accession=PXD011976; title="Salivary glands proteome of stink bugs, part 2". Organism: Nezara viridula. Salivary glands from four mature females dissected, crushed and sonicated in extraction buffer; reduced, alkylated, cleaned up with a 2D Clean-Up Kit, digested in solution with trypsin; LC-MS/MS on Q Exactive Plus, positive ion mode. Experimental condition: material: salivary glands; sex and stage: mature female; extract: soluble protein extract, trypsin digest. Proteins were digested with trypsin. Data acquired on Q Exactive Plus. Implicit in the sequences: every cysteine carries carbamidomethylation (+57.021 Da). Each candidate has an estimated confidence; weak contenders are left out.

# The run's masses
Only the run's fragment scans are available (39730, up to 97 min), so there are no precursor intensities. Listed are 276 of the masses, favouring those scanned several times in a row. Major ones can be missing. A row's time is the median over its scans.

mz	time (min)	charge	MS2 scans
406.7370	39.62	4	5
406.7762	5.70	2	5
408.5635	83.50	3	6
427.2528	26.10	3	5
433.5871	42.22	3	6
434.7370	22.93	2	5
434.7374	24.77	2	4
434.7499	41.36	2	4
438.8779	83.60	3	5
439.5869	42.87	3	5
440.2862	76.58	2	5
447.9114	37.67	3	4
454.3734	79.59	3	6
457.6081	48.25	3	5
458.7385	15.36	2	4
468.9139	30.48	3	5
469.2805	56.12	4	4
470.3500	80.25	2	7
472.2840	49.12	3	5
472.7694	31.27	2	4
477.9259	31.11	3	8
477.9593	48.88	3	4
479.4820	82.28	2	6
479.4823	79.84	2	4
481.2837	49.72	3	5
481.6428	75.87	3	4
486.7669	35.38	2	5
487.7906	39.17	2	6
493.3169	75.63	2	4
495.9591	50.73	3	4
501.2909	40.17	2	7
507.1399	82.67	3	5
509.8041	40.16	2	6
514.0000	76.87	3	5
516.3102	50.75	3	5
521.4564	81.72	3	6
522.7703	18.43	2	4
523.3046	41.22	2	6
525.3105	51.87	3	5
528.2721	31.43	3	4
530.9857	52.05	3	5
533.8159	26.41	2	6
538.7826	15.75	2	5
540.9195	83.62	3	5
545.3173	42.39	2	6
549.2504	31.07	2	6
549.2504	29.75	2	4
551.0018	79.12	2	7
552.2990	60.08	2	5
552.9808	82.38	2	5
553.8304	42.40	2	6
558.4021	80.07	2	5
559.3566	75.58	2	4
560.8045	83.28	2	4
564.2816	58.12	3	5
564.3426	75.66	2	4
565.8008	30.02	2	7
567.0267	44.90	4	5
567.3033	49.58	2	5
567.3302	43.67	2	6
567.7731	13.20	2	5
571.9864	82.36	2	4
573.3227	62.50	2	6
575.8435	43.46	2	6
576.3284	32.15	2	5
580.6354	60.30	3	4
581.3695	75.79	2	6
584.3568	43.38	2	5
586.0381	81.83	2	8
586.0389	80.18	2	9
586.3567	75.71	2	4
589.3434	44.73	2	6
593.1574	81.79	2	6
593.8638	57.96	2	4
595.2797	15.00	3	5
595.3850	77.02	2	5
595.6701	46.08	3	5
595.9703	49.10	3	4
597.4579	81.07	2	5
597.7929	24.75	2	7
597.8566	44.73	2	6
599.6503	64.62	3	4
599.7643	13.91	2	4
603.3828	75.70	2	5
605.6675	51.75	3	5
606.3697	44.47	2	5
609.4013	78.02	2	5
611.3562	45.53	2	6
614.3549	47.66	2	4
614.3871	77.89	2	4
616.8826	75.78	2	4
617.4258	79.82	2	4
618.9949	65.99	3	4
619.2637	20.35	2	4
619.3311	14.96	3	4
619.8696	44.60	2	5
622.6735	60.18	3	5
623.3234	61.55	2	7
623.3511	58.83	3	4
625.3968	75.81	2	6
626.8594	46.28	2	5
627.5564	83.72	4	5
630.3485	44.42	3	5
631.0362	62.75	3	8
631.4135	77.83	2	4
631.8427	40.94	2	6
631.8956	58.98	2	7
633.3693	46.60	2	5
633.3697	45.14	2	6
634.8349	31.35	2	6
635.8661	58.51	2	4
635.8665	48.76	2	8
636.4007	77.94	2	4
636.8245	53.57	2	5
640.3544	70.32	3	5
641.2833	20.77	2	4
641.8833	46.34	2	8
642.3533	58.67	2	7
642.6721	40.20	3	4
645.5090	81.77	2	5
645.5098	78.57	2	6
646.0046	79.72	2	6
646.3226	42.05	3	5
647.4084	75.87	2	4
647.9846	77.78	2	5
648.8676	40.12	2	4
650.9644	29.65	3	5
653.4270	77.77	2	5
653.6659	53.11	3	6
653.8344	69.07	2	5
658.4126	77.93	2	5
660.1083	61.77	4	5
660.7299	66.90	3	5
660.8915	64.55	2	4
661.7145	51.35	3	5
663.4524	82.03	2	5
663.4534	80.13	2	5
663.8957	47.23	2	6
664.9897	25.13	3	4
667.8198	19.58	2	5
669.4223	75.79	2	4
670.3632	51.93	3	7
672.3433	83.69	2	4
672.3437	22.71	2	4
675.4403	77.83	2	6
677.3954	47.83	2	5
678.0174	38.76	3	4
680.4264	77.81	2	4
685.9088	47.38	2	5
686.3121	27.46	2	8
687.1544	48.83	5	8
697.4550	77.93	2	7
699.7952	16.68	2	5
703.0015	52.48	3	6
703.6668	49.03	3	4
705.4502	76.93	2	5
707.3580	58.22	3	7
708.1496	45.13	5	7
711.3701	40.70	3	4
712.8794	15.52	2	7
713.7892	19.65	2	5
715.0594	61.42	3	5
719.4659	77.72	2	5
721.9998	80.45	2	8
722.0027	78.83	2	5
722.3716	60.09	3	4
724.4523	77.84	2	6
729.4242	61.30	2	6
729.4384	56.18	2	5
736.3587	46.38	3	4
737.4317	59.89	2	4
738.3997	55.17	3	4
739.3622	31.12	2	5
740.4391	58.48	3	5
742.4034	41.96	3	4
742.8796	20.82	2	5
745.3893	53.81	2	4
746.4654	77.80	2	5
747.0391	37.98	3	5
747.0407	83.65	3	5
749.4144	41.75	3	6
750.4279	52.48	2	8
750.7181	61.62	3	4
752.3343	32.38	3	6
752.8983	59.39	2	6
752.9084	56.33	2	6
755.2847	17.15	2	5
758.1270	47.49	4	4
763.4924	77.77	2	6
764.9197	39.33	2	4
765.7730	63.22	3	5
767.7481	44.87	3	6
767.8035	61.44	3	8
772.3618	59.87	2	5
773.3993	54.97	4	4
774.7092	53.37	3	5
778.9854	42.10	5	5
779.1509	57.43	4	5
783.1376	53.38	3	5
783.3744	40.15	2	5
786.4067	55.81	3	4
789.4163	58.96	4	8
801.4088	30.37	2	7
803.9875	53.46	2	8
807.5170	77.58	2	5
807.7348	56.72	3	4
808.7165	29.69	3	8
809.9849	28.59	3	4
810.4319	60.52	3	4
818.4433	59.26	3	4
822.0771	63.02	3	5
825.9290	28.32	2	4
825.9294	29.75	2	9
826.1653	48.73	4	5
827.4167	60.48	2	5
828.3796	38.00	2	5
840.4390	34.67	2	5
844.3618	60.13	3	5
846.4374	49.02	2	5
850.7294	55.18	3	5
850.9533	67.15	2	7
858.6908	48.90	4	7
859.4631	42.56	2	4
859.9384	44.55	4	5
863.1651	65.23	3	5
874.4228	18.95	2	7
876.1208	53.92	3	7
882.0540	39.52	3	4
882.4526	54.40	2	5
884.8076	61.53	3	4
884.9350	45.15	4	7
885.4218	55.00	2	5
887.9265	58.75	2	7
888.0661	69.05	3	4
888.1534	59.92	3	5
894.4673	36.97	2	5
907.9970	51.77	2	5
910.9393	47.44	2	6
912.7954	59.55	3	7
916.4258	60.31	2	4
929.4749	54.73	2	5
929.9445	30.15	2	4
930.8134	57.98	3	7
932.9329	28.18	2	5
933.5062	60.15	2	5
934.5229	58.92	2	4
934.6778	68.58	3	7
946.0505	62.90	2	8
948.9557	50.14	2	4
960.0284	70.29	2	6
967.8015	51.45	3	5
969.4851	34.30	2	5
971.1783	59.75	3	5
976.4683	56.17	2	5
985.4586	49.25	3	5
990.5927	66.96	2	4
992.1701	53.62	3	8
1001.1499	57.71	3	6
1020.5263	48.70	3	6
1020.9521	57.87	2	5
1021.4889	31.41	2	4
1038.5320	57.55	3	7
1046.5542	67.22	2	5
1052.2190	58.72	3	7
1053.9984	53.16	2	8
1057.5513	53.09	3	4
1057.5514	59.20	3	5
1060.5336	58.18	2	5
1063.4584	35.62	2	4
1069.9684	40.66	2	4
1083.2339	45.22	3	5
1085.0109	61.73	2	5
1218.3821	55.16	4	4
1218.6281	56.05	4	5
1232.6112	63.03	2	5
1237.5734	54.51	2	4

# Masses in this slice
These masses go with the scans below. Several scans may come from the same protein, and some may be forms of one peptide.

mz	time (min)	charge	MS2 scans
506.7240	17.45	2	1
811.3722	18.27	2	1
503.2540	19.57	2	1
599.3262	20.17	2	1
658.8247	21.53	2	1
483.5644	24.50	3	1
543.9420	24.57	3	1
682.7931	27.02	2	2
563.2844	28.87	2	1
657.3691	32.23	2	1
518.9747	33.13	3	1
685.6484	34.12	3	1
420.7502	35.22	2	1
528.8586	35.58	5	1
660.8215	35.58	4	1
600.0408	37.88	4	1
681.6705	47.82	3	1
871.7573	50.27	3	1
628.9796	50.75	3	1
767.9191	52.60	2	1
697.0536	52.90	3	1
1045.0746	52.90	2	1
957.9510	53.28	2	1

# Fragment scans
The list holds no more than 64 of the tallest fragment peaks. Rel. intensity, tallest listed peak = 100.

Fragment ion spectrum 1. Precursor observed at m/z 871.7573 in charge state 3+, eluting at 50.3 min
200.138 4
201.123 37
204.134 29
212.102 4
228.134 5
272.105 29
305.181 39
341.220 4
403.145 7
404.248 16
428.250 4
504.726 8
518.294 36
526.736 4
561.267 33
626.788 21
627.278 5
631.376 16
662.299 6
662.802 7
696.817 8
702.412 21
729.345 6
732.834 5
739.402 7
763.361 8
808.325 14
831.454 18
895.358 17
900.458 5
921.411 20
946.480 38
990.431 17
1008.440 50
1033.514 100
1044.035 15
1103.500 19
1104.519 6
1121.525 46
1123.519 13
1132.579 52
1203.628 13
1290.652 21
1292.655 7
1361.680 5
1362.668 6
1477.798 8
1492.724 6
Sequence: TVFGGGCSEIIMASAVSDEAINVTGK (99%)
Protein: T-complex protein 1 subunit beta (NEZAVI_LOCUS15878, A0A9P0HVV9)
Fragment ions: y(2) +GK at 204.134, y(3) +T at 305.181, y(4) +V at 404.248, y(5) +N at 518.294, y(6) +I at 631.376, y(7) +A at 702.412, y(8) +E at 831.454, y(9) +D at 946.480, y(10) +S at 1033.514, y(11) +V at 1132.579, y(12) +A at 1203.628, y(13) +S at 1290.652, y(14) +A at 1361.680, y(15) +M at 1492.724, b(2) +TV at 201.123, b(9) at 895.358, b(10) +I at 1008.440, b(11) +I at 1121.525, b(10)-H2O at 990.431, int. IN-CO at 200.138, int. IN at 228.134, int. SDEA at 403.145, int. INVT at 428.250

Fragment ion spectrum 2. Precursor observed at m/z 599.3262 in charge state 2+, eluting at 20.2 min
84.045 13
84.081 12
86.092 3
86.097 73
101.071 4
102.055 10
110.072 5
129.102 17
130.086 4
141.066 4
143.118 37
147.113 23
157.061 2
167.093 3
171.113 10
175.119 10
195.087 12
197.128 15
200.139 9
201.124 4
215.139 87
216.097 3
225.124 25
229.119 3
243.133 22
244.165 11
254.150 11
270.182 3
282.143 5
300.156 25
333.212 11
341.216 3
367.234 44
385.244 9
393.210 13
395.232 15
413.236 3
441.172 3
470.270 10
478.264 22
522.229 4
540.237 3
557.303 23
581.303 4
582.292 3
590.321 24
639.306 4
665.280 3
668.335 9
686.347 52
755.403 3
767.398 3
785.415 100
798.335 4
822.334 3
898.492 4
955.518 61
Sequence: ELGIVESHSVK (99%)
Protein: T-complex protein 1 subunit beta (NEZAVI_LOCUS15878, A0A9P0HVV9)
Fragment ions: y(1) +K at 147.113, y(3) +SV at 333.212, y(4) +H at 470.270, y(5) +S at 557.303, y(6) +E at 686.347, y(7) +V at 785.415, y(7)^2+ at 393.210, y(8) +I at 898.492, y(9) +G at 955.518, y(9)^2+ at 478.264, b(2) +EL at 243.133, b(3) +G at 300.156, b(4) +I at 413.236, y(1)-H2O at 129.102, y(1)-NH3 at 130.086, y(6)-H2O at 668.335, y(7)-H2O at 767.398, b(2)-H2O at 225.124, b(3)-H2O at 282.143, b(4)-H2O at 395.232, a(1) at 102.055, a(2) at 215.139, a(4) at 385.244, prec-H2O^2+ at 590.321, int. LG-CO at 143.118, int. LG at 171.113, int. VE-CO at 201.124, int. VE at 229.119, int. GIV at 270.182, int. ESHS at 441.172, Imm-E-H2O at 84.045, Imm-K-NH3 at 84.081, Imm-L/I at 86.097, Imm-H at 110.072

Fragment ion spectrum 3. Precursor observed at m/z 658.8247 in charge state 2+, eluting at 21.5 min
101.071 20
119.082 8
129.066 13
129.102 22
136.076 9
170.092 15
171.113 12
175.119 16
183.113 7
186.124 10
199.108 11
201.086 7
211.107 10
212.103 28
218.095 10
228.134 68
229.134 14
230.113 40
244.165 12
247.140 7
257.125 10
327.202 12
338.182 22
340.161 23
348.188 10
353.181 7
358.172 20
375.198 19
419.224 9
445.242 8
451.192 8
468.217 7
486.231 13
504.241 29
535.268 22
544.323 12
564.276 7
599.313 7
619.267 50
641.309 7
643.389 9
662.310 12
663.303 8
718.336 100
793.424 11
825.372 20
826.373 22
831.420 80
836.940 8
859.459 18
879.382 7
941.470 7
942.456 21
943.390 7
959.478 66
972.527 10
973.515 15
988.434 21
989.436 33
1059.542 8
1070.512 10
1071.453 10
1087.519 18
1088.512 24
Sequence: GATQQIVDEAER (99%)
Protein: T-complex protein 1 subunit beta (NEZAVI_LOCUS15878, A0A9P0HVV9)
Fragment ions: y(1) +R at 175.119, y(3) +AE at 375.198, y(4) +E at 504.241, y(5) +D at 619.267, y(6) +V at 718.336, y(7) +I at 831.420, y(8) +Q at 959.478, b(2) +GA at 129.066, b(3) +T at 230.113, b(4) +Q at 358.172, b(5) +Q at 486.231, b(6) +I at 599.313, b(9) +VDE at 942.456, y(8)-H2O at 941.470, y(9)-NH3 at 1070.512, y(9)-H2O^2+ at 535.268, b(3)-H2O at 212.103, b(4)-H2O at 340.161, b(5)-H2O at 468.217, a(2) at 101.071, int. EA at 201.086, int. QQ at 257.125
Likely co-fragmented peptide: INVYYNEASGGK, 2+, precursor 657.82. Ions: b(2) at 228.134, b(3) at 327.202, y(4) at 348.188, y(5) at 419.224, y(7) at 662.310, y(8) at 825.372, y(9) at 988.434

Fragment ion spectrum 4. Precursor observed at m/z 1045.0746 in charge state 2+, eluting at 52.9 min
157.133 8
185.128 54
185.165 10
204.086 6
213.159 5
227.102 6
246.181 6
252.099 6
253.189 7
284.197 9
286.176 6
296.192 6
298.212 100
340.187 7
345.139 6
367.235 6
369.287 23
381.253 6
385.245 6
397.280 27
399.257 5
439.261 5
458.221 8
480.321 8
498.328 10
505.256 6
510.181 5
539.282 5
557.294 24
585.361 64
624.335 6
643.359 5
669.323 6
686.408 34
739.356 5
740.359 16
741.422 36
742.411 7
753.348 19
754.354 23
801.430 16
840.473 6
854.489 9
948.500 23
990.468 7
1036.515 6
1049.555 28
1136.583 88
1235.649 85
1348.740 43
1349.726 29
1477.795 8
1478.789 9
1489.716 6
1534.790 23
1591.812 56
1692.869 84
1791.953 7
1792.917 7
Sequence: LALVTGGEIVSTFDTPELVK (99%)
Protein: T-complex protein 1 subunit beta (NEZAVI_LOCUS15878, A0A9P0HVV9)
Fragment ions: y(2) +VK at 246.181, y(5) +PEL at 585.361, y(6) +T at 686.408, y(7) +D at 801.430, y(8) +F at 948.500, y(9) +T at 1049.555, y(10) +S at 1136.583, y(11) +V at 1235.649, y(12) +I at 1348.740, y(13) +E at 1477.795, y(14) +G at 1534.790, y(15) +G at 1591.812, y(16) +T at 1692.869, y(17) +V at 1791.953, b(2) +LA at 185.128, b(3) +L at 298.212, b(4) +V at 397.280, b(5) +T at 498.328, b(8) +GGE at 741.422, b(9) +I at 854.489, b(5)-H2O at 480.321, a(2) at 157.133, a(4) at 369.287, int. LV-CO at 185.165, int. LV at 213.159, int. PE at 227.102, int. ALV at 284.197, int. PEL at 340.187, int. TGGE at 345.139, int. ALVT at 385.245, y(13) M+1 at 1478.789

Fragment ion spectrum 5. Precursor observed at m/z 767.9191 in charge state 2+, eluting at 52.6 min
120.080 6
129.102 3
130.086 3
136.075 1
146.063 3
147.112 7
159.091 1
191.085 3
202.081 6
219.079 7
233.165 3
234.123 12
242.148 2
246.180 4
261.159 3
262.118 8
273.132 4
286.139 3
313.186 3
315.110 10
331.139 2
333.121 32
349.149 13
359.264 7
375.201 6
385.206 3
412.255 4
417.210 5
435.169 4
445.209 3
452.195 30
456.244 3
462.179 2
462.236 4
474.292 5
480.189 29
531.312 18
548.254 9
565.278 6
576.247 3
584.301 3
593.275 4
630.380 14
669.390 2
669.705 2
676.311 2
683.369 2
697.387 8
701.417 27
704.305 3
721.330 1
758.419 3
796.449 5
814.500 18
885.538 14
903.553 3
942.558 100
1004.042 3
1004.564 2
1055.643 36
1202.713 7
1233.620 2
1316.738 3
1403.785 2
Sequence: MSNFIGAIAVGDLVK (99%)
Protein: T-complex protein 1 subunit beta (NEZAVI_LOCUS15878, A0A9P0HVV9)
Fragment ions: y(1) +K at 147.112, y(2) +V at 246.180, y(3) +L at 359.264, y(4) +D at 474.292, y(5) +G at 531.312, y(6) +V at 630.380, y(7) +A at 701.417, y(8) +I at 814.500, y(9) +A at 885.538, y(10) +G at 942.558, y(11) +I at 1055.643, y(12) +F at 1202.713, y(14) +SN at 1403.785, b(2) +MS at 219.079, b(3) +N at 333.121, b(4) +F at 480.189, b(5) +I at 593.275, b(7) +GA at 721.330, y(1)-H2O at 129.102, y(1)-NH3 at 130.086, b(3)-H2O at 315.110, b(4)-H2O at 462.179, b(5)-NH3 at 576.247, b(7)-NH3 at 704.305, a(2) at 191.085, a(4) at 452.195, a(5) at 565.278, int. SN at 202.081, int. FI-CO at 233.165, int. NF-CO at 234.123, int. IGA at 242.148, int. FI at 261.159, int. NF at 262.118, int. GDL at 286.139, int. GAIA at 313.186, int. SNF-H2O at 331.139, int. SNF at 349.149, int. NFI at 375.201, int. VGDL at 385.206, int. SNFI at 462.236, Imm-F at 120.080

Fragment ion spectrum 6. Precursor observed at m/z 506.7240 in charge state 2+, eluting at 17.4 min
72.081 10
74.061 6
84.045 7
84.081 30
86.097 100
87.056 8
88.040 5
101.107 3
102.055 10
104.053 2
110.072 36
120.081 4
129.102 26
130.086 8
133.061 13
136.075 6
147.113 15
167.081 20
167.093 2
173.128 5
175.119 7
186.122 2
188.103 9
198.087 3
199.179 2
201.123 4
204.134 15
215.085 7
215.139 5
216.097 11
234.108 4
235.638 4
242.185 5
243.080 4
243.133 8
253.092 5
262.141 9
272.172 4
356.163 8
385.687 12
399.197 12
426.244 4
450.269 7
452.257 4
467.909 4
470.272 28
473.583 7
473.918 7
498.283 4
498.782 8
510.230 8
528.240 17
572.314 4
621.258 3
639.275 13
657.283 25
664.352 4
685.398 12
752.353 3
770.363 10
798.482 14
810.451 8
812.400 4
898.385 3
Sequence: [Gln->pyro-Glu]-QMLEEHDK (99%)
Protein: peptidylprolyl isomerase (NEZAVI_LOCUS1683, A0A9P0E8S2)
Fragment ions: y(1) +K at 147.113, y(2) +D at 262.141, y(3) +H at 399.197, y(4) +E at 528.240, y(5) +E at 657.283, y(6) +L at 770.363, y(6)^2+ at 385.687, b(2) +[Gln->pyro-Glu]-QM at 243.080, b(3) +L at 356.163, y(1)-H2O at 129.102, y(1)-NH3 at 130.086, y(4)-H2O at 510.230, y(5)-H2O at 639.275, y(6)-H2O at 752.353, a(1) at 84.045, a(2) at 215.085, int. LE-CO at 215.139, int. LE at 243.133, int. HD at 253.092, Imm-K-NH3 at 84.081, Imm-L/I at 86.097, Imm-D at 88.040, Imm-K at 101.107, Imm-E at 102.055, Imm-M at 104.053, Imm-H at 110.072

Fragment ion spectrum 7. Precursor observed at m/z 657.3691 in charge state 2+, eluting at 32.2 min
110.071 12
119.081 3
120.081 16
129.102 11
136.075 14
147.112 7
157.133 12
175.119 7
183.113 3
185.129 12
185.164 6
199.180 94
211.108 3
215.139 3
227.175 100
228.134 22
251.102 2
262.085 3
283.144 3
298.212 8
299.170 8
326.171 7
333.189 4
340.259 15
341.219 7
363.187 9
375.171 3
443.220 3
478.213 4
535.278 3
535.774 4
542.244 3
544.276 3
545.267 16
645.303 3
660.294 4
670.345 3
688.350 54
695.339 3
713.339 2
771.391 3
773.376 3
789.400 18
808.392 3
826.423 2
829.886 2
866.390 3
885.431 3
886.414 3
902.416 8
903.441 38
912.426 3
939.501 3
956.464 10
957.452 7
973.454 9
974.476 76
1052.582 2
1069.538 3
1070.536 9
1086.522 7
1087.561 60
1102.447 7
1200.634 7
Sequence: ILIANTPLDTDK (99%)
Protein: T-complex protein 1 subunit beta (NEZAVI_LOCUS15878, A0A9P0HVV9)
Fragment ions: y(1) +K at 147.112, y(3) +TD at 363.187, y(4) +D at 478.213, y(6) +PL at 688.350, y(7) +T at 789.400, y(8) +N at 903.441, y(9) +A at 974.476, y(10) +I at 1087.561, y(11) +L at 1200.634, b(2) +IL at 227.175, b(3) +I at 340.259, y(1)-H2O at 129.102, y(6)-H2O at 670.345, y(7)-H2O at 771.391, y(8)-H2O at 885.431, y(8)-NH3 at 886.414, y(8)-H2O^2+ at 443.220, y(9)-H2O at 956.464, y(9)-NH3 at 957.452, y(10)-NH3 at 1070.536, y(10)-H2O^2+ at 535.278, y(10)-NH3^2+ at 535.774, a(2) at 199.180, int. IA-CO at 157.133, int. IA at 185.129, int. LIA at 298.212, int. IAN at 299.170, int. PLD at 326.171, int. PLDTD at 542.244

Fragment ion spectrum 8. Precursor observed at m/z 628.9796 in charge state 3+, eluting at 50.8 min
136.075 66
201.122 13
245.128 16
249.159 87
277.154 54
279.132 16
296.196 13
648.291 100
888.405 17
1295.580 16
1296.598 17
Sequence: IYLSLPFYHEFDNAR (60%)
Protein: HECT domain-containing protein (NEZAVI_LOCUS15277, A0A9P0MXP6), if the peptide is right
Fragment ions: y(7) at 888.405, y(10) +PFY at 1295.580, y(10)^2+ at 648.291, b(2) +IY at 277.154, a(2) at 249.159, int. LS at 201.122, int. PF at 245.128, Imm-Y at 136.075

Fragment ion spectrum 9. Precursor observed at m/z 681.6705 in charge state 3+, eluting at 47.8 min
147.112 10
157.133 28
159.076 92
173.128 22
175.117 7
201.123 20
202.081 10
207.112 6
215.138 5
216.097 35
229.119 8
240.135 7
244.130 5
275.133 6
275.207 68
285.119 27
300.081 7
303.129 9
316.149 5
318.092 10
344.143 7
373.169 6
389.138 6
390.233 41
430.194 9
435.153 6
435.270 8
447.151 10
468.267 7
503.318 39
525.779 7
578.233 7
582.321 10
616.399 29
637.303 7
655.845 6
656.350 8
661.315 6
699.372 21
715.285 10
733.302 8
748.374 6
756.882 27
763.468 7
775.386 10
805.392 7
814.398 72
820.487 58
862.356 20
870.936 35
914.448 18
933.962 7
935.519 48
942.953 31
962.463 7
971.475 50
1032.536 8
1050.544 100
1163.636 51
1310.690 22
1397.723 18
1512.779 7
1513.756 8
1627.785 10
Sequence: TGGSLDDSFLDDGFLLDKK (99%)
Protein: T-complex protein 1 subunit beta (NEZAVI_LOCUS15878, A0A9P0HVV9)
Fragment ions: y(1) +K at 147.112, y(2) +K at 275.207, y(3) +D at 390.233, y(4) +L at 503.318, y(5) +L at 616.399, y(6) +F at 763.468, y(7) +G at 820.487, y(8) +D at 935.519, y(8)^2+ at 468.267, y(9) +D at 1050.544, y(9)^2+ at 525.779, y(10) +L at 1163.636, y(10)^2+ at 582.321, y(11) +F at 1310.690, y(11)^2+ at 655.845, y(12) +S at 1397.723, y(12)^2+ at 699.372, y(13) +D at 1512.779, y(13)^2+ at 756.882, y(14) +D at 1627.785, y(14)^2+ at 814.398, y(15)^2+ +L at 870.936, y(16)^2+ +S at 914.448, y(17)^2+ +G at 942.953, y(18)^2+ +G at 971.475, b(2) +TG at 159.076, b(3) +G at 216.097, b(4) +S at 303.129, b(8) at 733.302, y(9)-H2O at 1032.536, y(13)-NH3^2+ at 748.374, y(14)-H2O^2+ at 805.392, y(17)-H2O^2+ at 933.962, y(18)-H2O^2+ at 962.463, b(4)-H2O at 285.119, b(8)-H2O at 715.285, b(9)-H2O at 862.356, a(4) at 275.133, int. SL-CO at 173.128, int. SL at 201.123, int. GGS at 202.081, int. LD at 229.119, int. DK at 244.130, int. DDS-H2O at 300.081, int. SLD at 316.149, int. DDS at 318.092, int. LDD at 344.143, int. GSLD at 373.169, int. DDGF at 435.153, y(11)^2+ M+1 at 656.350

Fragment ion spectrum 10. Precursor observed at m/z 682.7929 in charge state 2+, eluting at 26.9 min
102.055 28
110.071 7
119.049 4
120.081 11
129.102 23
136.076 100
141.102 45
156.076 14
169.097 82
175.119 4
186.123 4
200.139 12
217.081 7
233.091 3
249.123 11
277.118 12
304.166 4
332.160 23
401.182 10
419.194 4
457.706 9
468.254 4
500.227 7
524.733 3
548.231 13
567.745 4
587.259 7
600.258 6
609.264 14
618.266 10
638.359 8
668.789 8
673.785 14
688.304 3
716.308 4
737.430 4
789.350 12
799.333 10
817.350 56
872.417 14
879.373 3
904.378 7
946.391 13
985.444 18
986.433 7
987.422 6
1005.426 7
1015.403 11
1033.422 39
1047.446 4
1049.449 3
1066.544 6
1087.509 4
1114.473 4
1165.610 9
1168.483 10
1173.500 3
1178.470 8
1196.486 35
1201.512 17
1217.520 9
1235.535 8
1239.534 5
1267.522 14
Sequence: none found

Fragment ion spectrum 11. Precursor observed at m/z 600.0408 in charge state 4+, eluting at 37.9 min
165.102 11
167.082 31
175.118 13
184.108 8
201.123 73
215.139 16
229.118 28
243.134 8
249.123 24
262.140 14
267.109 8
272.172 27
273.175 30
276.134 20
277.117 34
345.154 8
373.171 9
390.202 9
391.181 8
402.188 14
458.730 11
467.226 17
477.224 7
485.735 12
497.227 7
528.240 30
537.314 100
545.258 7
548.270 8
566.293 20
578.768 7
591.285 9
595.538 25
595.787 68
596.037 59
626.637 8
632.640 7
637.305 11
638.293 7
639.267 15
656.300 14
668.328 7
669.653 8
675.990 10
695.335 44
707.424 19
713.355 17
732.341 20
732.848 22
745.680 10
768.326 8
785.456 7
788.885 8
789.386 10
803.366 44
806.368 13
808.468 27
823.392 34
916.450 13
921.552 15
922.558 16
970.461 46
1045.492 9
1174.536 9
Sequence: QMLEEHDKLVEEIFQHEDK (99%)
Protein: peptidylprolyl isomerase (NEZAVI_LOCUS1683, A0A9P0E8S2)
Fragment ions: y(2) +DK at 262.140, y(3) +E at 391.181, y(4) +H at 528.240, y(5) +Q at 656.300, y(6) +F at 803.366, y(6)^2+ at 402.188, y(7) +I at 916.450, y(7)^2+ at 458.730, y(8) +E at 1045.492, y(9) +E at 1174.536, y(10)^2+ +V at 637.305, y(15)^3+ at 632.640, y(17)^3+ +LE at 713.355, b(6) at 768.326, b(16)^3+ at 669.653, y(3)-H2O at 373.171, y(5)-H2O at 638.293, y(5)-NH3 at 639.267, y(9)-H2O^2+ at 578.768, b(8)-H2O^2+ at 497.227, b(12)-H2O^2+ at 732.341, b(13)-H2O^2+ at 788.885, prec-H2O^4+ at 595.538, prec-NH3^4+ at 595.787, int. EIF at 390.202, prec-NH3^4+ M+1 at 596.037, b(12)-H2O^2+ M+1 at 732.848, b(13)-H2O^2+ M+1 at 789.386
Likely co-fragmented peptide: DIFQEVYER, 2+, precursor 599.79. Ions: y(1) at 175.118, b(2) at 229.118, y(3) at 467.226, y(4) at 566.293, y(5) at 695.335, y(6) at 823.392, y(7) at 970.461

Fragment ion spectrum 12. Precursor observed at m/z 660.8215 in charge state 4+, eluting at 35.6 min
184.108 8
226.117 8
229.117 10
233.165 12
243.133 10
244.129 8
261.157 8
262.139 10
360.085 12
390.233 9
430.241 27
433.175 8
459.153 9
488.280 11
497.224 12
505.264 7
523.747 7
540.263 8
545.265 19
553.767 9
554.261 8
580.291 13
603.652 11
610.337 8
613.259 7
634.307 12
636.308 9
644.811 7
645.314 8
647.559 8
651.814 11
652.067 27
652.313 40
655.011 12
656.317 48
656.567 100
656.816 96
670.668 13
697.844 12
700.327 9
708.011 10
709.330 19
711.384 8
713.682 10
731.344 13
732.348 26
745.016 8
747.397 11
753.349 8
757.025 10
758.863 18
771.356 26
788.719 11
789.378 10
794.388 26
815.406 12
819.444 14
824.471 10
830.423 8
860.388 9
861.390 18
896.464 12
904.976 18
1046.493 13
Compared with scan 11, the neutral mass is about 243.12 Da heavier. The peaks in common include that scan's y(2). Shifted by that mass, divided by the ion's charge: that scan's y(3) to 634.307 (y(5) here), y(4) to 771.356 (y(6) here), y(6) to 1046.493 (y(8) here), y(6)^2+ to 523.747 (y(8)^2+ here), y(7)^2+ to 580.291 (y(9)^2+ here).
Sequence: QMLEEHDKLVEEIFQHEDKDK (99%)
Protein: peptidylprolyl isomerase (NEZAVI_LOCUS1683, A0A9P0E8S2)
Fragment ions: y(2) +DK at 262.139, y(3) +K at 390.233, y(4) +D at 505.264, y(5) +E at 634.307, y(6) +H at 771.356, y(8) +FQ at 1046.493, y(8)^2+ at 523.747, y(9)^2+ +I at 580.291, y(10)^2+ +E at 644.811, y(11)^2+ +E at 709.330, y(12)^2+ +V at 758.863, y(13)^2+ +L at 815.406, y(16)^3+ +HDK at 670.668, y(17)^3+ +E at 713.682, y(19)^3+ +LE at 794.388, y(2)-H2O at 244.129, y(6)-H2O at 753.349, y(11)-H2O^2+ at 700.327, b(5)-H2O at 613.259, b(7)-H2O^2+ at 433.175, b(8)-H2O^2+ at 497.224, b(9)-H2O^2+ at 553.767, b(9)-NH3^2+ at 554.261, b(12)-H2O^2+ at 732.348, b(13)-NH3^2+ at 789.378, prec-H2O^4+ at 656.317, prec-NH3^4+ at 656.567, int. VE at 229.117, int. IF-CO at 233.165, int. LE at 243.133, int. IF at 261.157, y(10)^2+ M+1 at 645.314, prec-NH3^4+ M+1 at 656.816

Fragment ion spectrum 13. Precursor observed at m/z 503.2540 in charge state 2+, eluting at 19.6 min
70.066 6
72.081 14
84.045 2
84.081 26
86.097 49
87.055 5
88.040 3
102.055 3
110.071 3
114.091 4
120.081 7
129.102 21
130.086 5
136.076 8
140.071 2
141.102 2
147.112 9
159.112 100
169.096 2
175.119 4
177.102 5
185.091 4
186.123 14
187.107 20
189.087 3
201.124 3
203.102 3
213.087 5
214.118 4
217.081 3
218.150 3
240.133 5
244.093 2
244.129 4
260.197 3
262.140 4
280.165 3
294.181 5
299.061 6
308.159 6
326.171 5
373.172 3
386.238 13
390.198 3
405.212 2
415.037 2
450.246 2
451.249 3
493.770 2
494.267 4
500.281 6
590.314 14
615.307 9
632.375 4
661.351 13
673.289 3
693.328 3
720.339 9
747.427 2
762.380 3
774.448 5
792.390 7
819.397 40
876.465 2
Sequence: SVGFDNPAAK (99%)
Protein: T-complex protein 1 subunit beta (NEZAVI_LOCUS15878, A0A9P0HVV9)
Fragment ions: y(1) +K at 147.112, y(2) +A at 218.150, y(4) +PA at 386.238, y(5) +N at 500.281, y(6) +D at 615.307, y(6)^2+ at 308.159, y(7) +F at 762.380, y(8) +G at 819.397, b(2) +SV at 187.107, b(3) +G at 244.129, y(1)-H2O at 129.102, y(1)-NH3 at 130.086, y(2)-NH3 at 201.124, b(2)-H2O at 169.096, a(2) at 159.112, int. PAA at 240.133, Imm-P at 70.066, Imm-V at 72.081, Imm-K-NH3 at 84.081, Imm-N at 87.055, Imm-D at 88.040, Imm-F at 120.081

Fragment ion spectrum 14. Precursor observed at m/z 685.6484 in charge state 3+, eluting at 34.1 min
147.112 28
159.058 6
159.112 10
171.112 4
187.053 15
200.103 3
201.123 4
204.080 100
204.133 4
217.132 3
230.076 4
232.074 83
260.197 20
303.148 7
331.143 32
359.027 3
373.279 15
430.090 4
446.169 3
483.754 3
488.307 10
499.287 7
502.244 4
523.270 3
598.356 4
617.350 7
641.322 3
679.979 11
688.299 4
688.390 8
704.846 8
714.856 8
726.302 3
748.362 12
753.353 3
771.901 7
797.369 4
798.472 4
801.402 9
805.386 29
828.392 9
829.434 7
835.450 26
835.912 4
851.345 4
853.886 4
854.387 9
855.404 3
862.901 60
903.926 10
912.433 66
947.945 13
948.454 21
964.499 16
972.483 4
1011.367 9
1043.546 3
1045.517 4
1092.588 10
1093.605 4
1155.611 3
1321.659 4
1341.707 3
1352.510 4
Sequence: CAVDNSSNDKEFAEDLLK (99%)
Protein: T-complex protein 1 subunit beta (NEZAVI_LOCUS15878, A0A9P0HVV9)
Fragment ions: y(1) +K at 147.112, y(2) +L at 260.197, y(3) +L at 373.279, y(4) +D at 488.307, y(5) +E at 617.350, y(6) +A at 688.390, y(7) +F at 835.450, y(8) +E at 964.499, y(9) +K at 1092.588, y(11) +ND at 1321.659, y(12)^2+ +S at 704.846, y(13)^2+ +S at 748.362, y(14)^2+ +N at 805.386, y(15)^2+ +D at 862.901, y(16)^2+ +V at 912.433, y(17)^2+ +A at 947.945, b(2) +CA at 232.074, b(3) +V at 331.143, b(4) +D at 446.169, y(15)-H2O^2+ at 853.886, y(15)-NH3^2+ at 854.387, y(16)-NH3^2+ at 903.926, a(2) at 204.080, a(3) at 303.148, prec-NH3^3+ at 679.979, int. AV at 171.112, int. DN at 230.076, y(17)^2+ M+1 at 948.454

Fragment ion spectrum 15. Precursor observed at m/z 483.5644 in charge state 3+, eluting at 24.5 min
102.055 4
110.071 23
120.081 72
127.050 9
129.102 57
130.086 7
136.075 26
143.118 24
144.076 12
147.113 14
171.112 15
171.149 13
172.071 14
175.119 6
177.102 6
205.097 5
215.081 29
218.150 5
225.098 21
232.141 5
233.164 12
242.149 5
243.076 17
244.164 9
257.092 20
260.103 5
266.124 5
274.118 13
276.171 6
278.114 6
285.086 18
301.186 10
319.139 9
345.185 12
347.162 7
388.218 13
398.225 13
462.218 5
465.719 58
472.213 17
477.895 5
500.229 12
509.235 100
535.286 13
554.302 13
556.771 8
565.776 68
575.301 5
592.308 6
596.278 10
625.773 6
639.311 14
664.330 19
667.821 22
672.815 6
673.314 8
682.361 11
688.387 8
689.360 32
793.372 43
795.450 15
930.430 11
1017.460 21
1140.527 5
Sequence: NGFISHEEFSGPK (99%)
Protein: peptidylprolyl isomerase (NEZAVI_LOCUS1683, A0A9P0E8S2)
Fragment ions: y(1) +K at 147.113, y(2) +P at 244.164, y(3) +G at 301.186, y(4) +S at 388.218, y(5) +F at 535.286, y(6) +E at 664.330, y(7) +E at 793.372, y(8) +H at 930.430, y(8)^2+ at 465.719, y(9) +S at 1017.460, y(9)^2+ at 509.235, y(10)^2+ +I at 565.776, y(11)^2+ +F at 639.311, y(12)^2+ +G at 667.821, b(2) +NG at 172.071, b(3) +F at 319.139, y(1)-H2O at 129.102, y(1)-NH3 at 130.086, y(9)-H2O^2+ at 500.229, y(10)-H2O^2+ at 556.771, a(2) at 144.076, int. GF-CO at 177.102, int. GF at 205.097, int. SH at 225.098, Imm-E at 102.055, Imm-H at 110.071, Imm-F at 120.081

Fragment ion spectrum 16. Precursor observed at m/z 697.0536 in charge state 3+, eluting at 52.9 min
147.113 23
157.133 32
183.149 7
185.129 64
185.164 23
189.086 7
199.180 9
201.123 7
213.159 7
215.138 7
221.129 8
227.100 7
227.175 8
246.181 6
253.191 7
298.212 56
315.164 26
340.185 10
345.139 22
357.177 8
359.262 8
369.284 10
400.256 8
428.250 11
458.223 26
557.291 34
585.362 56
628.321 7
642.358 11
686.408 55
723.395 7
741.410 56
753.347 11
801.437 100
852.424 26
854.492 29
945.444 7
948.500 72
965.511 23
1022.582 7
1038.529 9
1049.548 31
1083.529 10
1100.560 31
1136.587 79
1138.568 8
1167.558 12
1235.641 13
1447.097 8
The same neutral mass as scan 4, in a different charge state and at about the same time. Recurring here: that scan's y(2), y(5), y(6), y(7), y(8), y(9), y(10) and y(11).
Sequence: LALVTGGEIVSTFDTPELVK (99%)
Protein: T-complex protein 1 subunit beta (NEZAVI_LOCUS15878, A0A9P0HVV9)
Fragment ions: y(1) +K at 147.113, y(2) +V at 246.181, y(3) +L at 359.262, y(5) +PE at 585.362, y(6) +T at 686.408, y(7) +D at 801.437, y(8) +F at 948.500, y(9) +T at 1049.548, y(10) +S at 1136.587, y(11) +V at 1235.641, b(2) +LA at 185.129, b(3) +L at 298.212, b(8) at 741.410, b(9) +I at 854.492, b(8)-H2O at 723.395, b(11)-H2O at 1022.582, a(2) at 157.133, int. LV-CO at 185.164, int. ST at 189.086, int. VT at 201.123, int. LV at 213.159, int. PE at 227.100, int. VTGG at 315.164, int. PEL at 340.185, int. TGGE at 345.139, int. GGEI at 357.177

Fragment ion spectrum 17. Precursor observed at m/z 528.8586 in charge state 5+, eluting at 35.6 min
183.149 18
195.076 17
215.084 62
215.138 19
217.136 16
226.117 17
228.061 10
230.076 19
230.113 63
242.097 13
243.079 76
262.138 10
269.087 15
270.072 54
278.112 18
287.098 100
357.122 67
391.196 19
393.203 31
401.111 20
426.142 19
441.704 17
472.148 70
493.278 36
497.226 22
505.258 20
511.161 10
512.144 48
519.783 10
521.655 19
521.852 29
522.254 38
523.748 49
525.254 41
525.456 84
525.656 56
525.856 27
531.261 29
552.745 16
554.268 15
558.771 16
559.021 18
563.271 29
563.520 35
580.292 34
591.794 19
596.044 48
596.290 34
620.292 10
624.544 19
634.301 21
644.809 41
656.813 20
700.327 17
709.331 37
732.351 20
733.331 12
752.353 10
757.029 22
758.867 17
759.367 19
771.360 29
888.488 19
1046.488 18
Same neutral mass as scan 12, in a different charge state and at about the same time. The peaks in common include scan 12's y(5), y(6), y(8), y(8)^2+, y(9)^2+, y(10)^2+, y(11)^2+ and y(12)^2+.
Sequence: QMLEEHDKLVEEIFQHEDKDK (90%)
Protein: peptidylprolyl isomerase (NEZAVI_LOCUS1683, A0A9P0E8S2)
Fragment ions: y(2) +DK at 262.138, y(4) +DK at 505.258, y(5) +E at 634.301, y(6) +H at 771.360, y(8) +FQ at 1046.488, y(8)^2+ at 523.748, y(9)^2+ +I at 580.292, y(10)^2+ +E at 644.809, y(11)^2+ +E at 709.331, y(12)^2+ +V at 758.867, y(7)-NH3^2+ at 441.704, y(11)-H2O^2+ at 700.327, b(2)-H2O at 242.097, b(2)-NH3 at 243.079, b(8)-H2O^2+ at 497.226, b(12)-H2O^2+ at 732.351, prec-H2O^5+ at 525.254, prec-NH3^5+ at 525.456, prec-NH3^5+ M+1 at 525.656, prec-NH3^5+ M+2 at 525.856, y(12)^2+ M+1 at 759.367

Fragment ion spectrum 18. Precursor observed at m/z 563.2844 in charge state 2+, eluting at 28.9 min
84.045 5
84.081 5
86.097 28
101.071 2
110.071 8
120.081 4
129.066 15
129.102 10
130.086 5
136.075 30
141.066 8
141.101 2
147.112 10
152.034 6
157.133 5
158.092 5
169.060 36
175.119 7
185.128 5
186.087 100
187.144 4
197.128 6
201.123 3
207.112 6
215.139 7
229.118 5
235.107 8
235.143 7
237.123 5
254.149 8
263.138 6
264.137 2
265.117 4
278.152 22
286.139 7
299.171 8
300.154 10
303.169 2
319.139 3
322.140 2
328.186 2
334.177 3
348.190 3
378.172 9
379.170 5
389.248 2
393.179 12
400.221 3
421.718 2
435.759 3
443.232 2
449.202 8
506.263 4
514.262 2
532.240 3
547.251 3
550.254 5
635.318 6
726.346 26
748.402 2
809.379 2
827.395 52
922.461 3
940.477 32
Sequence: GQITYGLDMK (99%)
Protein: T-complex protein 1 subunit beta (NEZAVI_LOCUS15878, A0A9P0HVV9)
Fragment ions: y(1) +K at 147.112, y(2) +M at 278.152, y(3) +D at 393.179, y(4) +L at 506.263, y(6) +YG at 726.346, y(7) +T at 827.395, y(8) +I at 940.477, b(2) +GQ at 186.087, b(3) +I at 299.171, b(4) +T at 400.221, y(1)-H2O at 129.102, y(1)-NH3 at 130.086, y(7)-H2O at 809.379, y(8)-H2O at 922.461, b(2)-NH3 at 169.060, a(2) at 158.092, int. IT-CO at 187.144, int. IT-H2O at 197.128, int. LD-CO at 201.123, int. IT at 215.139, int. LD at 229.118, int. TY-CO at 237.123, int. TY at 265.117, int. GLD at 286.139, int. TYG at 322.140, int. YGL at 334.177, int. YGLD at 449.202, Imm-Q-NH3 at 84.045, Imm-K-NH3 at 84.081, Imm-L/I at 86.097, Imm-Q at 101.071, Imm-Y at 136.075

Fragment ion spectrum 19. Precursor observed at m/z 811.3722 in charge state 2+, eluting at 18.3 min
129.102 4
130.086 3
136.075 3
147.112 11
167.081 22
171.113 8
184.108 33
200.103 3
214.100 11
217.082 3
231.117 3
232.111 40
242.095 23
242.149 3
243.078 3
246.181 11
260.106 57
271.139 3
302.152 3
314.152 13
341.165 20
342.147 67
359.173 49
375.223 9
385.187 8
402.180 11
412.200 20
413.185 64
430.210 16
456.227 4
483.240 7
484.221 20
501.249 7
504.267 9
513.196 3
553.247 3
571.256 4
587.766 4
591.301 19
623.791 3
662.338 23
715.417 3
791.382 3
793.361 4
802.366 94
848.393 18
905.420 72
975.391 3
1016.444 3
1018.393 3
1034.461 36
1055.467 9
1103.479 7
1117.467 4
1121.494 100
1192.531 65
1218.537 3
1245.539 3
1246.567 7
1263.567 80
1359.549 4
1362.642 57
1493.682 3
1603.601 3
Sequence: QMVAASEGGEASEEVK (99%)
Protein: peptidylprolyl isomerase (NEZAVI_LOCUS1683, A0A9P0E8S2)
Fragment ions: y(1) +K at 147.112, y(2) +V at 246.181, y(3) +E at 375.223, y(4) +E at 504.267, y(5) +S at 591.301, y(6) +A at 662.338, y(7) +E at 791.382, y(8) +G at 848.393, y(9) +G at 905.420, y(10) +E at 1034.461, y(11) +S at 1121.494, y(12) +A at 1192.531, y(13) +A at 1263.567, y(14) +V at 1362.642, y(15) +M at 1493.682, b(2) +QM at 260.106, b(3) +V at 359.173, b(4) +A at 430.210, b(5) +A at 501.249, y(1)-H2O at 129.102, y(1)-NH3 at 130.086, y(10)-H2O at 1016.444, y(11)-H2O at 1103.479, y(12)-H2O^2+ at 587.766, b(2)-H2O at 242.095, b(2)-NH3 at 243.078, b(3)-H2O at 341.165, b(3)-NH3 at 342.147, b(4)-H2O at 412.200, b(4)-NH3 at 413.185, b(5)-H2O at 483.240, b(5)-NH3 at 484.221, b(6)-NH3 at 571.256, b(14)-NH3 at 1359.549, a(2) at 232.111, prec-H2O^2+ at 802.366, int. VA at 171.113, int. SE at 217.082, int. MV at 231.117, int. VAA at 242.149, int. MVA at 302.152

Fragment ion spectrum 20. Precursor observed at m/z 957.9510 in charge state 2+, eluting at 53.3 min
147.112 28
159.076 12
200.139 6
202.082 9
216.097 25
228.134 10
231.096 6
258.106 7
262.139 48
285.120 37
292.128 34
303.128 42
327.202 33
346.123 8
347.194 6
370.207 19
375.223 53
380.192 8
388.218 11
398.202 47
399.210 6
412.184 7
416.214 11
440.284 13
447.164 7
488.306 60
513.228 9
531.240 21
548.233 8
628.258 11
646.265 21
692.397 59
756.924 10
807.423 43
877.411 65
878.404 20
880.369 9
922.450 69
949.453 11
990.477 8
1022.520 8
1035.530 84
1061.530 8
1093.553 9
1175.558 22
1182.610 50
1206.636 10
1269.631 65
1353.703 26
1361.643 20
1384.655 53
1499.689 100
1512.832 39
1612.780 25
Compared with scan 9, this peptide measures about 128.10 Da lighter. The peaks in common include scan 9's b(2), b(3), b(4) and y(1). Shifted by that mass: that scan's y(3) to 262.139 (y(2) here), y(4) to 375.223 (y(3) here), y(5) to 488.306 (y(4) here), y(7) to 692.397 (y(6) here), y(8) to 807.423 (y(7) here).
Sequence: TGGSLDDSFLDDGFLLDK (99%)
Protein: T-complex protein 1 subunit beta (NEZAVI_LOCUS15878, A0A9P0HVV9)
Fragment ions: y(1) +K at 147.112, y(2) +D at 262.139, y(3) +L at 375.223, y(4) +L at 488.306, y(6) +GF at 692.397, y(7) +D at 807.423, y(8) +D at 922.450, y(9) +L at 1035.530, y(10) +F at 1182.610, y(11) +S at 1269.631, y(12) +D at 1384.655, y(13) +D at 1499.689, y(14) +L at 1612.780, b(2) +TG at 159.076, b(3) +G at 216.097, b(4) +S at 303.128, b(5) +L at 416.214, b(6) +D at 531.240, b(7) +D at 646.265, b(9) +SF at 880.369, b(4)-H2O at 285.120, b(5)-H2O at 398.202, b(6)-H2O at 513.228, b(7)-H2O at 628.258, a(5) at 388.218, int. GGS at 202.082

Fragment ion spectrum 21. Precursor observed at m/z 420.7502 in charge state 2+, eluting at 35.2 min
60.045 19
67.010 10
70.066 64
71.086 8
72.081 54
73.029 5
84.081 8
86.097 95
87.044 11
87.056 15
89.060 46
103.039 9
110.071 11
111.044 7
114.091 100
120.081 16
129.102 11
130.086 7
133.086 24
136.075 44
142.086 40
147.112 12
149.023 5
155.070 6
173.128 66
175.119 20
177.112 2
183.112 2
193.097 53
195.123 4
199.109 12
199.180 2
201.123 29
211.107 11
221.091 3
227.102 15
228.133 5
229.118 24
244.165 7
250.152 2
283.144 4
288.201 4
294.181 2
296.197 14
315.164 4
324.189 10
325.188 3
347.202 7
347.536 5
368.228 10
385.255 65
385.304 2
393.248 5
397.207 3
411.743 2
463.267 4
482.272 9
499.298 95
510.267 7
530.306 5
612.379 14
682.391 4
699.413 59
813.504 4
Sequence: [Acetyl]-VSLNPIR (99%)
Protein: T-complex protein 1 subunit beta (NEZAVI_LOCUS15878, A0A9P0HVV9)
Fragment ions: y(1) +R at 175.119, y(2) +I at 288.201, y(3) +P at 385.255, y(4) +N at 499.298, y(4)^2+ at 250.152, y(5) +L at 612.379, y(6) +S at 699.413, b(1) +[Acetyl]-V at 142.086, b(2) +S at 229.118, y(3)-NH3 at 368.228, y(4)-NH3 at 482.272, y(6)-NH3 at 682.391, b(2)-H2O at 211.107, b(3)-H2O at 324.189, a(1) at 114.091, a(2) at 201.123, prec-H2O^2+ at 411.743, int. LN at 228.133, int. SLN at 315.164, int. LNP at 325.188, Imm-S at 60.045, Imm-P at 70.066, Imm-V at 72.081, Imm-L/I at 86.097, Imm-N at 87.056

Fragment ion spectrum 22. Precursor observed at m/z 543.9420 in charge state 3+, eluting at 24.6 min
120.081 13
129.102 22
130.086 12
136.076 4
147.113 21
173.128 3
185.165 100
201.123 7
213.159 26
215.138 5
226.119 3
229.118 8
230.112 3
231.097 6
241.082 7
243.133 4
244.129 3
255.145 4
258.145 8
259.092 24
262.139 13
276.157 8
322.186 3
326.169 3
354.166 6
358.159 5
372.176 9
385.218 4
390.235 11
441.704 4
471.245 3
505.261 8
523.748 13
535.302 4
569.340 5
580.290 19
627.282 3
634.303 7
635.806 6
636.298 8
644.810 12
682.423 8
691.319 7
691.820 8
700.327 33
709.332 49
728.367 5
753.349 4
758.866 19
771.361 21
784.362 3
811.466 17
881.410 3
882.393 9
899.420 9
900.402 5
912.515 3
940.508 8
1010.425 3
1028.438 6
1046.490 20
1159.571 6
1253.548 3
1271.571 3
Against scan 17, the neutral mass is about 1010.45 Da lighter. The peaks in common include scan 17's y(5), y(6), y(8), y(8)^2+, y(9)^2+, y(10)^2+, y(11)^2+ and y(12)^2+.
Sequence: LVEEIFQHEDKDK (99%)
Protein: peptidylprolyl isomerase (NEZAVI_LOCUS1683, A0A9P0E8S2)
Fragment ions: y(1) +K at 147.113, y(2) +D at 262.139, y(3) +K at 390.235, y(4) +D at 505.261, y(5) +E at 634.303, y(6) +H at 771.361, y(7) +Q at 899.420, y(8) +F at 1046.490, y(8)^2+ at 523.748, y(9) +I at 1159.571, y(9)^2+ at 580.290, y(10)^2+ +E at 644.810, y(11)^2+ +E at 709.332, y(12)^2+ +V at 758.866, b(2) +LV at 213.159, b(4) +EE at 471.245, y(1)-H2O at 129.102, y(1)-NH3 at 130.086, y(2)-H2O at 244.129, y(6)-H2O at 753.349, y(7)-H2O at 881.410, y(7)-NH3 at 882.393, y(7)-NH3^2+ at 441.704, y(10)-H2O^2+ at 635.806, y(10)-NH3^2+ at 636.298, y(11)-H2O^2+ at 700.327, a(2) at 185.165, int. VE-CO at 201.123, int. EI-CO at 215.138, int. VE at 229.118, int. EE-CO at 231.097, int. EE-H2O at 241.082, int. EI at 243.133, int. EE at 259.092, int. EEI-H2O at 354.166, int. VEE at 358.159, int. EEI at 372.176, Imm-F at 120.081

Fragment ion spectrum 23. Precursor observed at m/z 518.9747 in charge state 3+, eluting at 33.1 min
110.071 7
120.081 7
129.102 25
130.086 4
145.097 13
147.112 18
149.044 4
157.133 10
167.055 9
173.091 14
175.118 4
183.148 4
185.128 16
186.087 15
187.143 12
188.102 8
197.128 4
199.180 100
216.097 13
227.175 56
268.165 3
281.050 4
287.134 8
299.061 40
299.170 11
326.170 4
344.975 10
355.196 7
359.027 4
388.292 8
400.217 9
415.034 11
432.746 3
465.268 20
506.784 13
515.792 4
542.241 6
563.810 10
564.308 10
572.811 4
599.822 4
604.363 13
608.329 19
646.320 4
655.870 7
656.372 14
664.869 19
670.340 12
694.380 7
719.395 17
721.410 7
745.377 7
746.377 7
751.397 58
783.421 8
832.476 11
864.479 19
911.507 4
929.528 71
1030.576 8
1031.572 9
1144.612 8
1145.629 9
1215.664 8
Relative to scan 7, the neutral mass is about 241.18 Da heavier. Shared peaks include that scan's b(2) and y(1). Moved by the same mass: that scan's y(3) to 604.363 (y(5) here), y(4) to 719.395 (y(6) here), y(6) to 929.528 (y(8) here), y(7) to 1030.576 (y(9) here), y(8) to 1144.612 (y(10) here).
Sequence: ILIANTPLDTDKIK (99%)
Protein: T-complex protein 1 subunit beta (NEZAVI_LOCUS15878, A0A9P0HVV9)
Fragment ions: y(1) +K at 147.112, y(3) +KI at 388.292, y(5) +TD at 604.363, y(6) +D at 719.395, y(7) +L at 832.476, y(8) +P at 929.528, y(8)^2+ at 465.268, y(9) +T at 1030.576, y(9)^2+ at 515.792, y(10) +N at 1144.612, y(10)^2+ at 572.811, y(11) +A at 1215.664, y(11)^2+ at 608.329, y(12)^2+ +I at 664.869, y(13)^2+ +L at 721.410, b(2) +IL at 227.175, y(1)-H2O at 129.102, y(1)-NH3 at 130.086, y(8)-H2O at 911.507, y(9)-H2O^2+ at 506.784, y(10)-H2O^2+ at 563.810, y(10)-NH3^2+ at 564.308, y(11)-NH3^2+ at 599.822, y(12)-H2O^2+ at 655.870, y(12)-NH3^2+ at 656.372, a(2) at 199.180, int. IA-CO at 157.133, int. IA at 185.128, int. AN at 186.087, int. NT-CO at 188.102, int. NT at 216.097, int. ANT at 287.134, int. IAN at 299.170, int. PLD at 326.170, int. IANT at 400.217, int. PLDTD at 542.241, int. PLDTDK at 670.340, y(9) M+1 at 1031.572

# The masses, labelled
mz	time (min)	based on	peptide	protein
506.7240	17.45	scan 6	[Gln->pyro-Glu]-QMLEEHDK	peptidylprolyl isomerase (A0A9P0E8S2)
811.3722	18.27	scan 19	QMVAASEGGEASEEVK	peptidylprolyl isomerase (A0A9P0E8S2)
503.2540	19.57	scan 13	SVGFDNPAAK	T-complex protein 1 subunit beta (A0A9P0HVV9)
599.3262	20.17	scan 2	ELGIVESHSVK	T-complex protein 1 subunit beta (A0A9P0HVV9)
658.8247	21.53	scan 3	GATQQIVDEAER	T-complex protein 1 subunit beta (A0A9P0HVV9)
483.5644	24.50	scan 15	NGFISHEEFSGPK	peptidylprolyl isomerase (A0A9P0E8S2)
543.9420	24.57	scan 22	LVEEIFQHEDKDK	peptidylprolyl isomerase (A0A9P0E8S2)
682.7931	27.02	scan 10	unlabelled	-
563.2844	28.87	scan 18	GQITYGLDMK	T-complex protein 1 subunit beta (A0A9P0HVV9)
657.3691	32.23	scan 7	ILIANTPLDTDK	T-complex protein 1 subunit beta (A0A9P0HVV9)
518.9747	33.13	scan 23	ILIANTPLDTDKIK	T-complex protein 1 subunit beta (A0A9P0HVV9)
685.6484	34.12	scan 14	CAVDNSSNDKEFAEDLLK	T-complex protein 1 subunit beta (A0A9P0HVV9)
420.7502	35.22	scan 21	[Acetyl]-VSLNPIR	T-complex protein 1 subunit beta (A0A9P0HVV9)
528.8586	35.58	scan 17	QMLEEHDKLVEEIFQHEDKDK	peptidylprolyl isomerase (A0A9P0E8S2)
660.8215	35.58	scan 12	QMLEEHDKLVEEIFQHEDKDK	peptidylprolyl isomerase (A0A9P0E8S2)
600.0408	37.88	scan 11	QMLEEHDKLVEEIFQHEDK	peptidylprolyl isomerase (A0A9P0E8S2)
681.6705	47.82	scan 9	TGGSLDDSFLDDGFLLDKK	T-complex protein 1 subunit beta (A0A9P0HVV9)
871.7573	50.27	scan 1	TVFGGGCSEIIMASAVSDEAINVTGK	T-complex protein 1 subunit beta (A0A9P0HVV9)
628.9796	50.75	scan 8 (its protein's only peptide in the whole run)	IYLSLPFYHEFDNAR (uncertain)	HECT domain-containing protein (A0A9P0MXP6), if the peptide is right (rests on one peptide)
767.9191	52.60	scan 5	MSNFIGAIAVGDLVK	T-complex protein 1 subunit beta (A0A9P0HVV9)
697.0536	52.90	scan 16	LALVTGGEIVSTFDTPELVK	T-complex protein 1 subunit beta (A0A9P0HVV9)
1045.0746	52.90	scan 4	LALVTGGEIVSTFDTPELVK	T-complex protein 1 subunit beta (A0A9P0HVV9)
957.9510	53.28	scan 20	TGGSLDDSFLDDGFLLDK	T-complex protein 1 subunit beta (A0A9P0HVV9)

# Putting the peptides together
- Scans 1, 2, 3, 4, 5, 7, 9, 13, 14, 16, 18, 20, 21 and 23: 13 peptides of T-complex protein 1 subunit beta (NEZAVI_LOCUS15878, A0A9P0HVV9). These scans cover residues 2-8, 24-38, 72-81, 143-160, 204-222, 236-249, 322-341, 376-387, 405-430, 471-480 and 489-499 of its 534 residues.
- Scans 6, 11, 12, 15, 17, 19 and 22: 6 peptides of peptidylprolyl isomerase (NEZAVI_LOCUS1683, A0A9P0E8S2). These scans cover residues 173-222 of its 226 residues.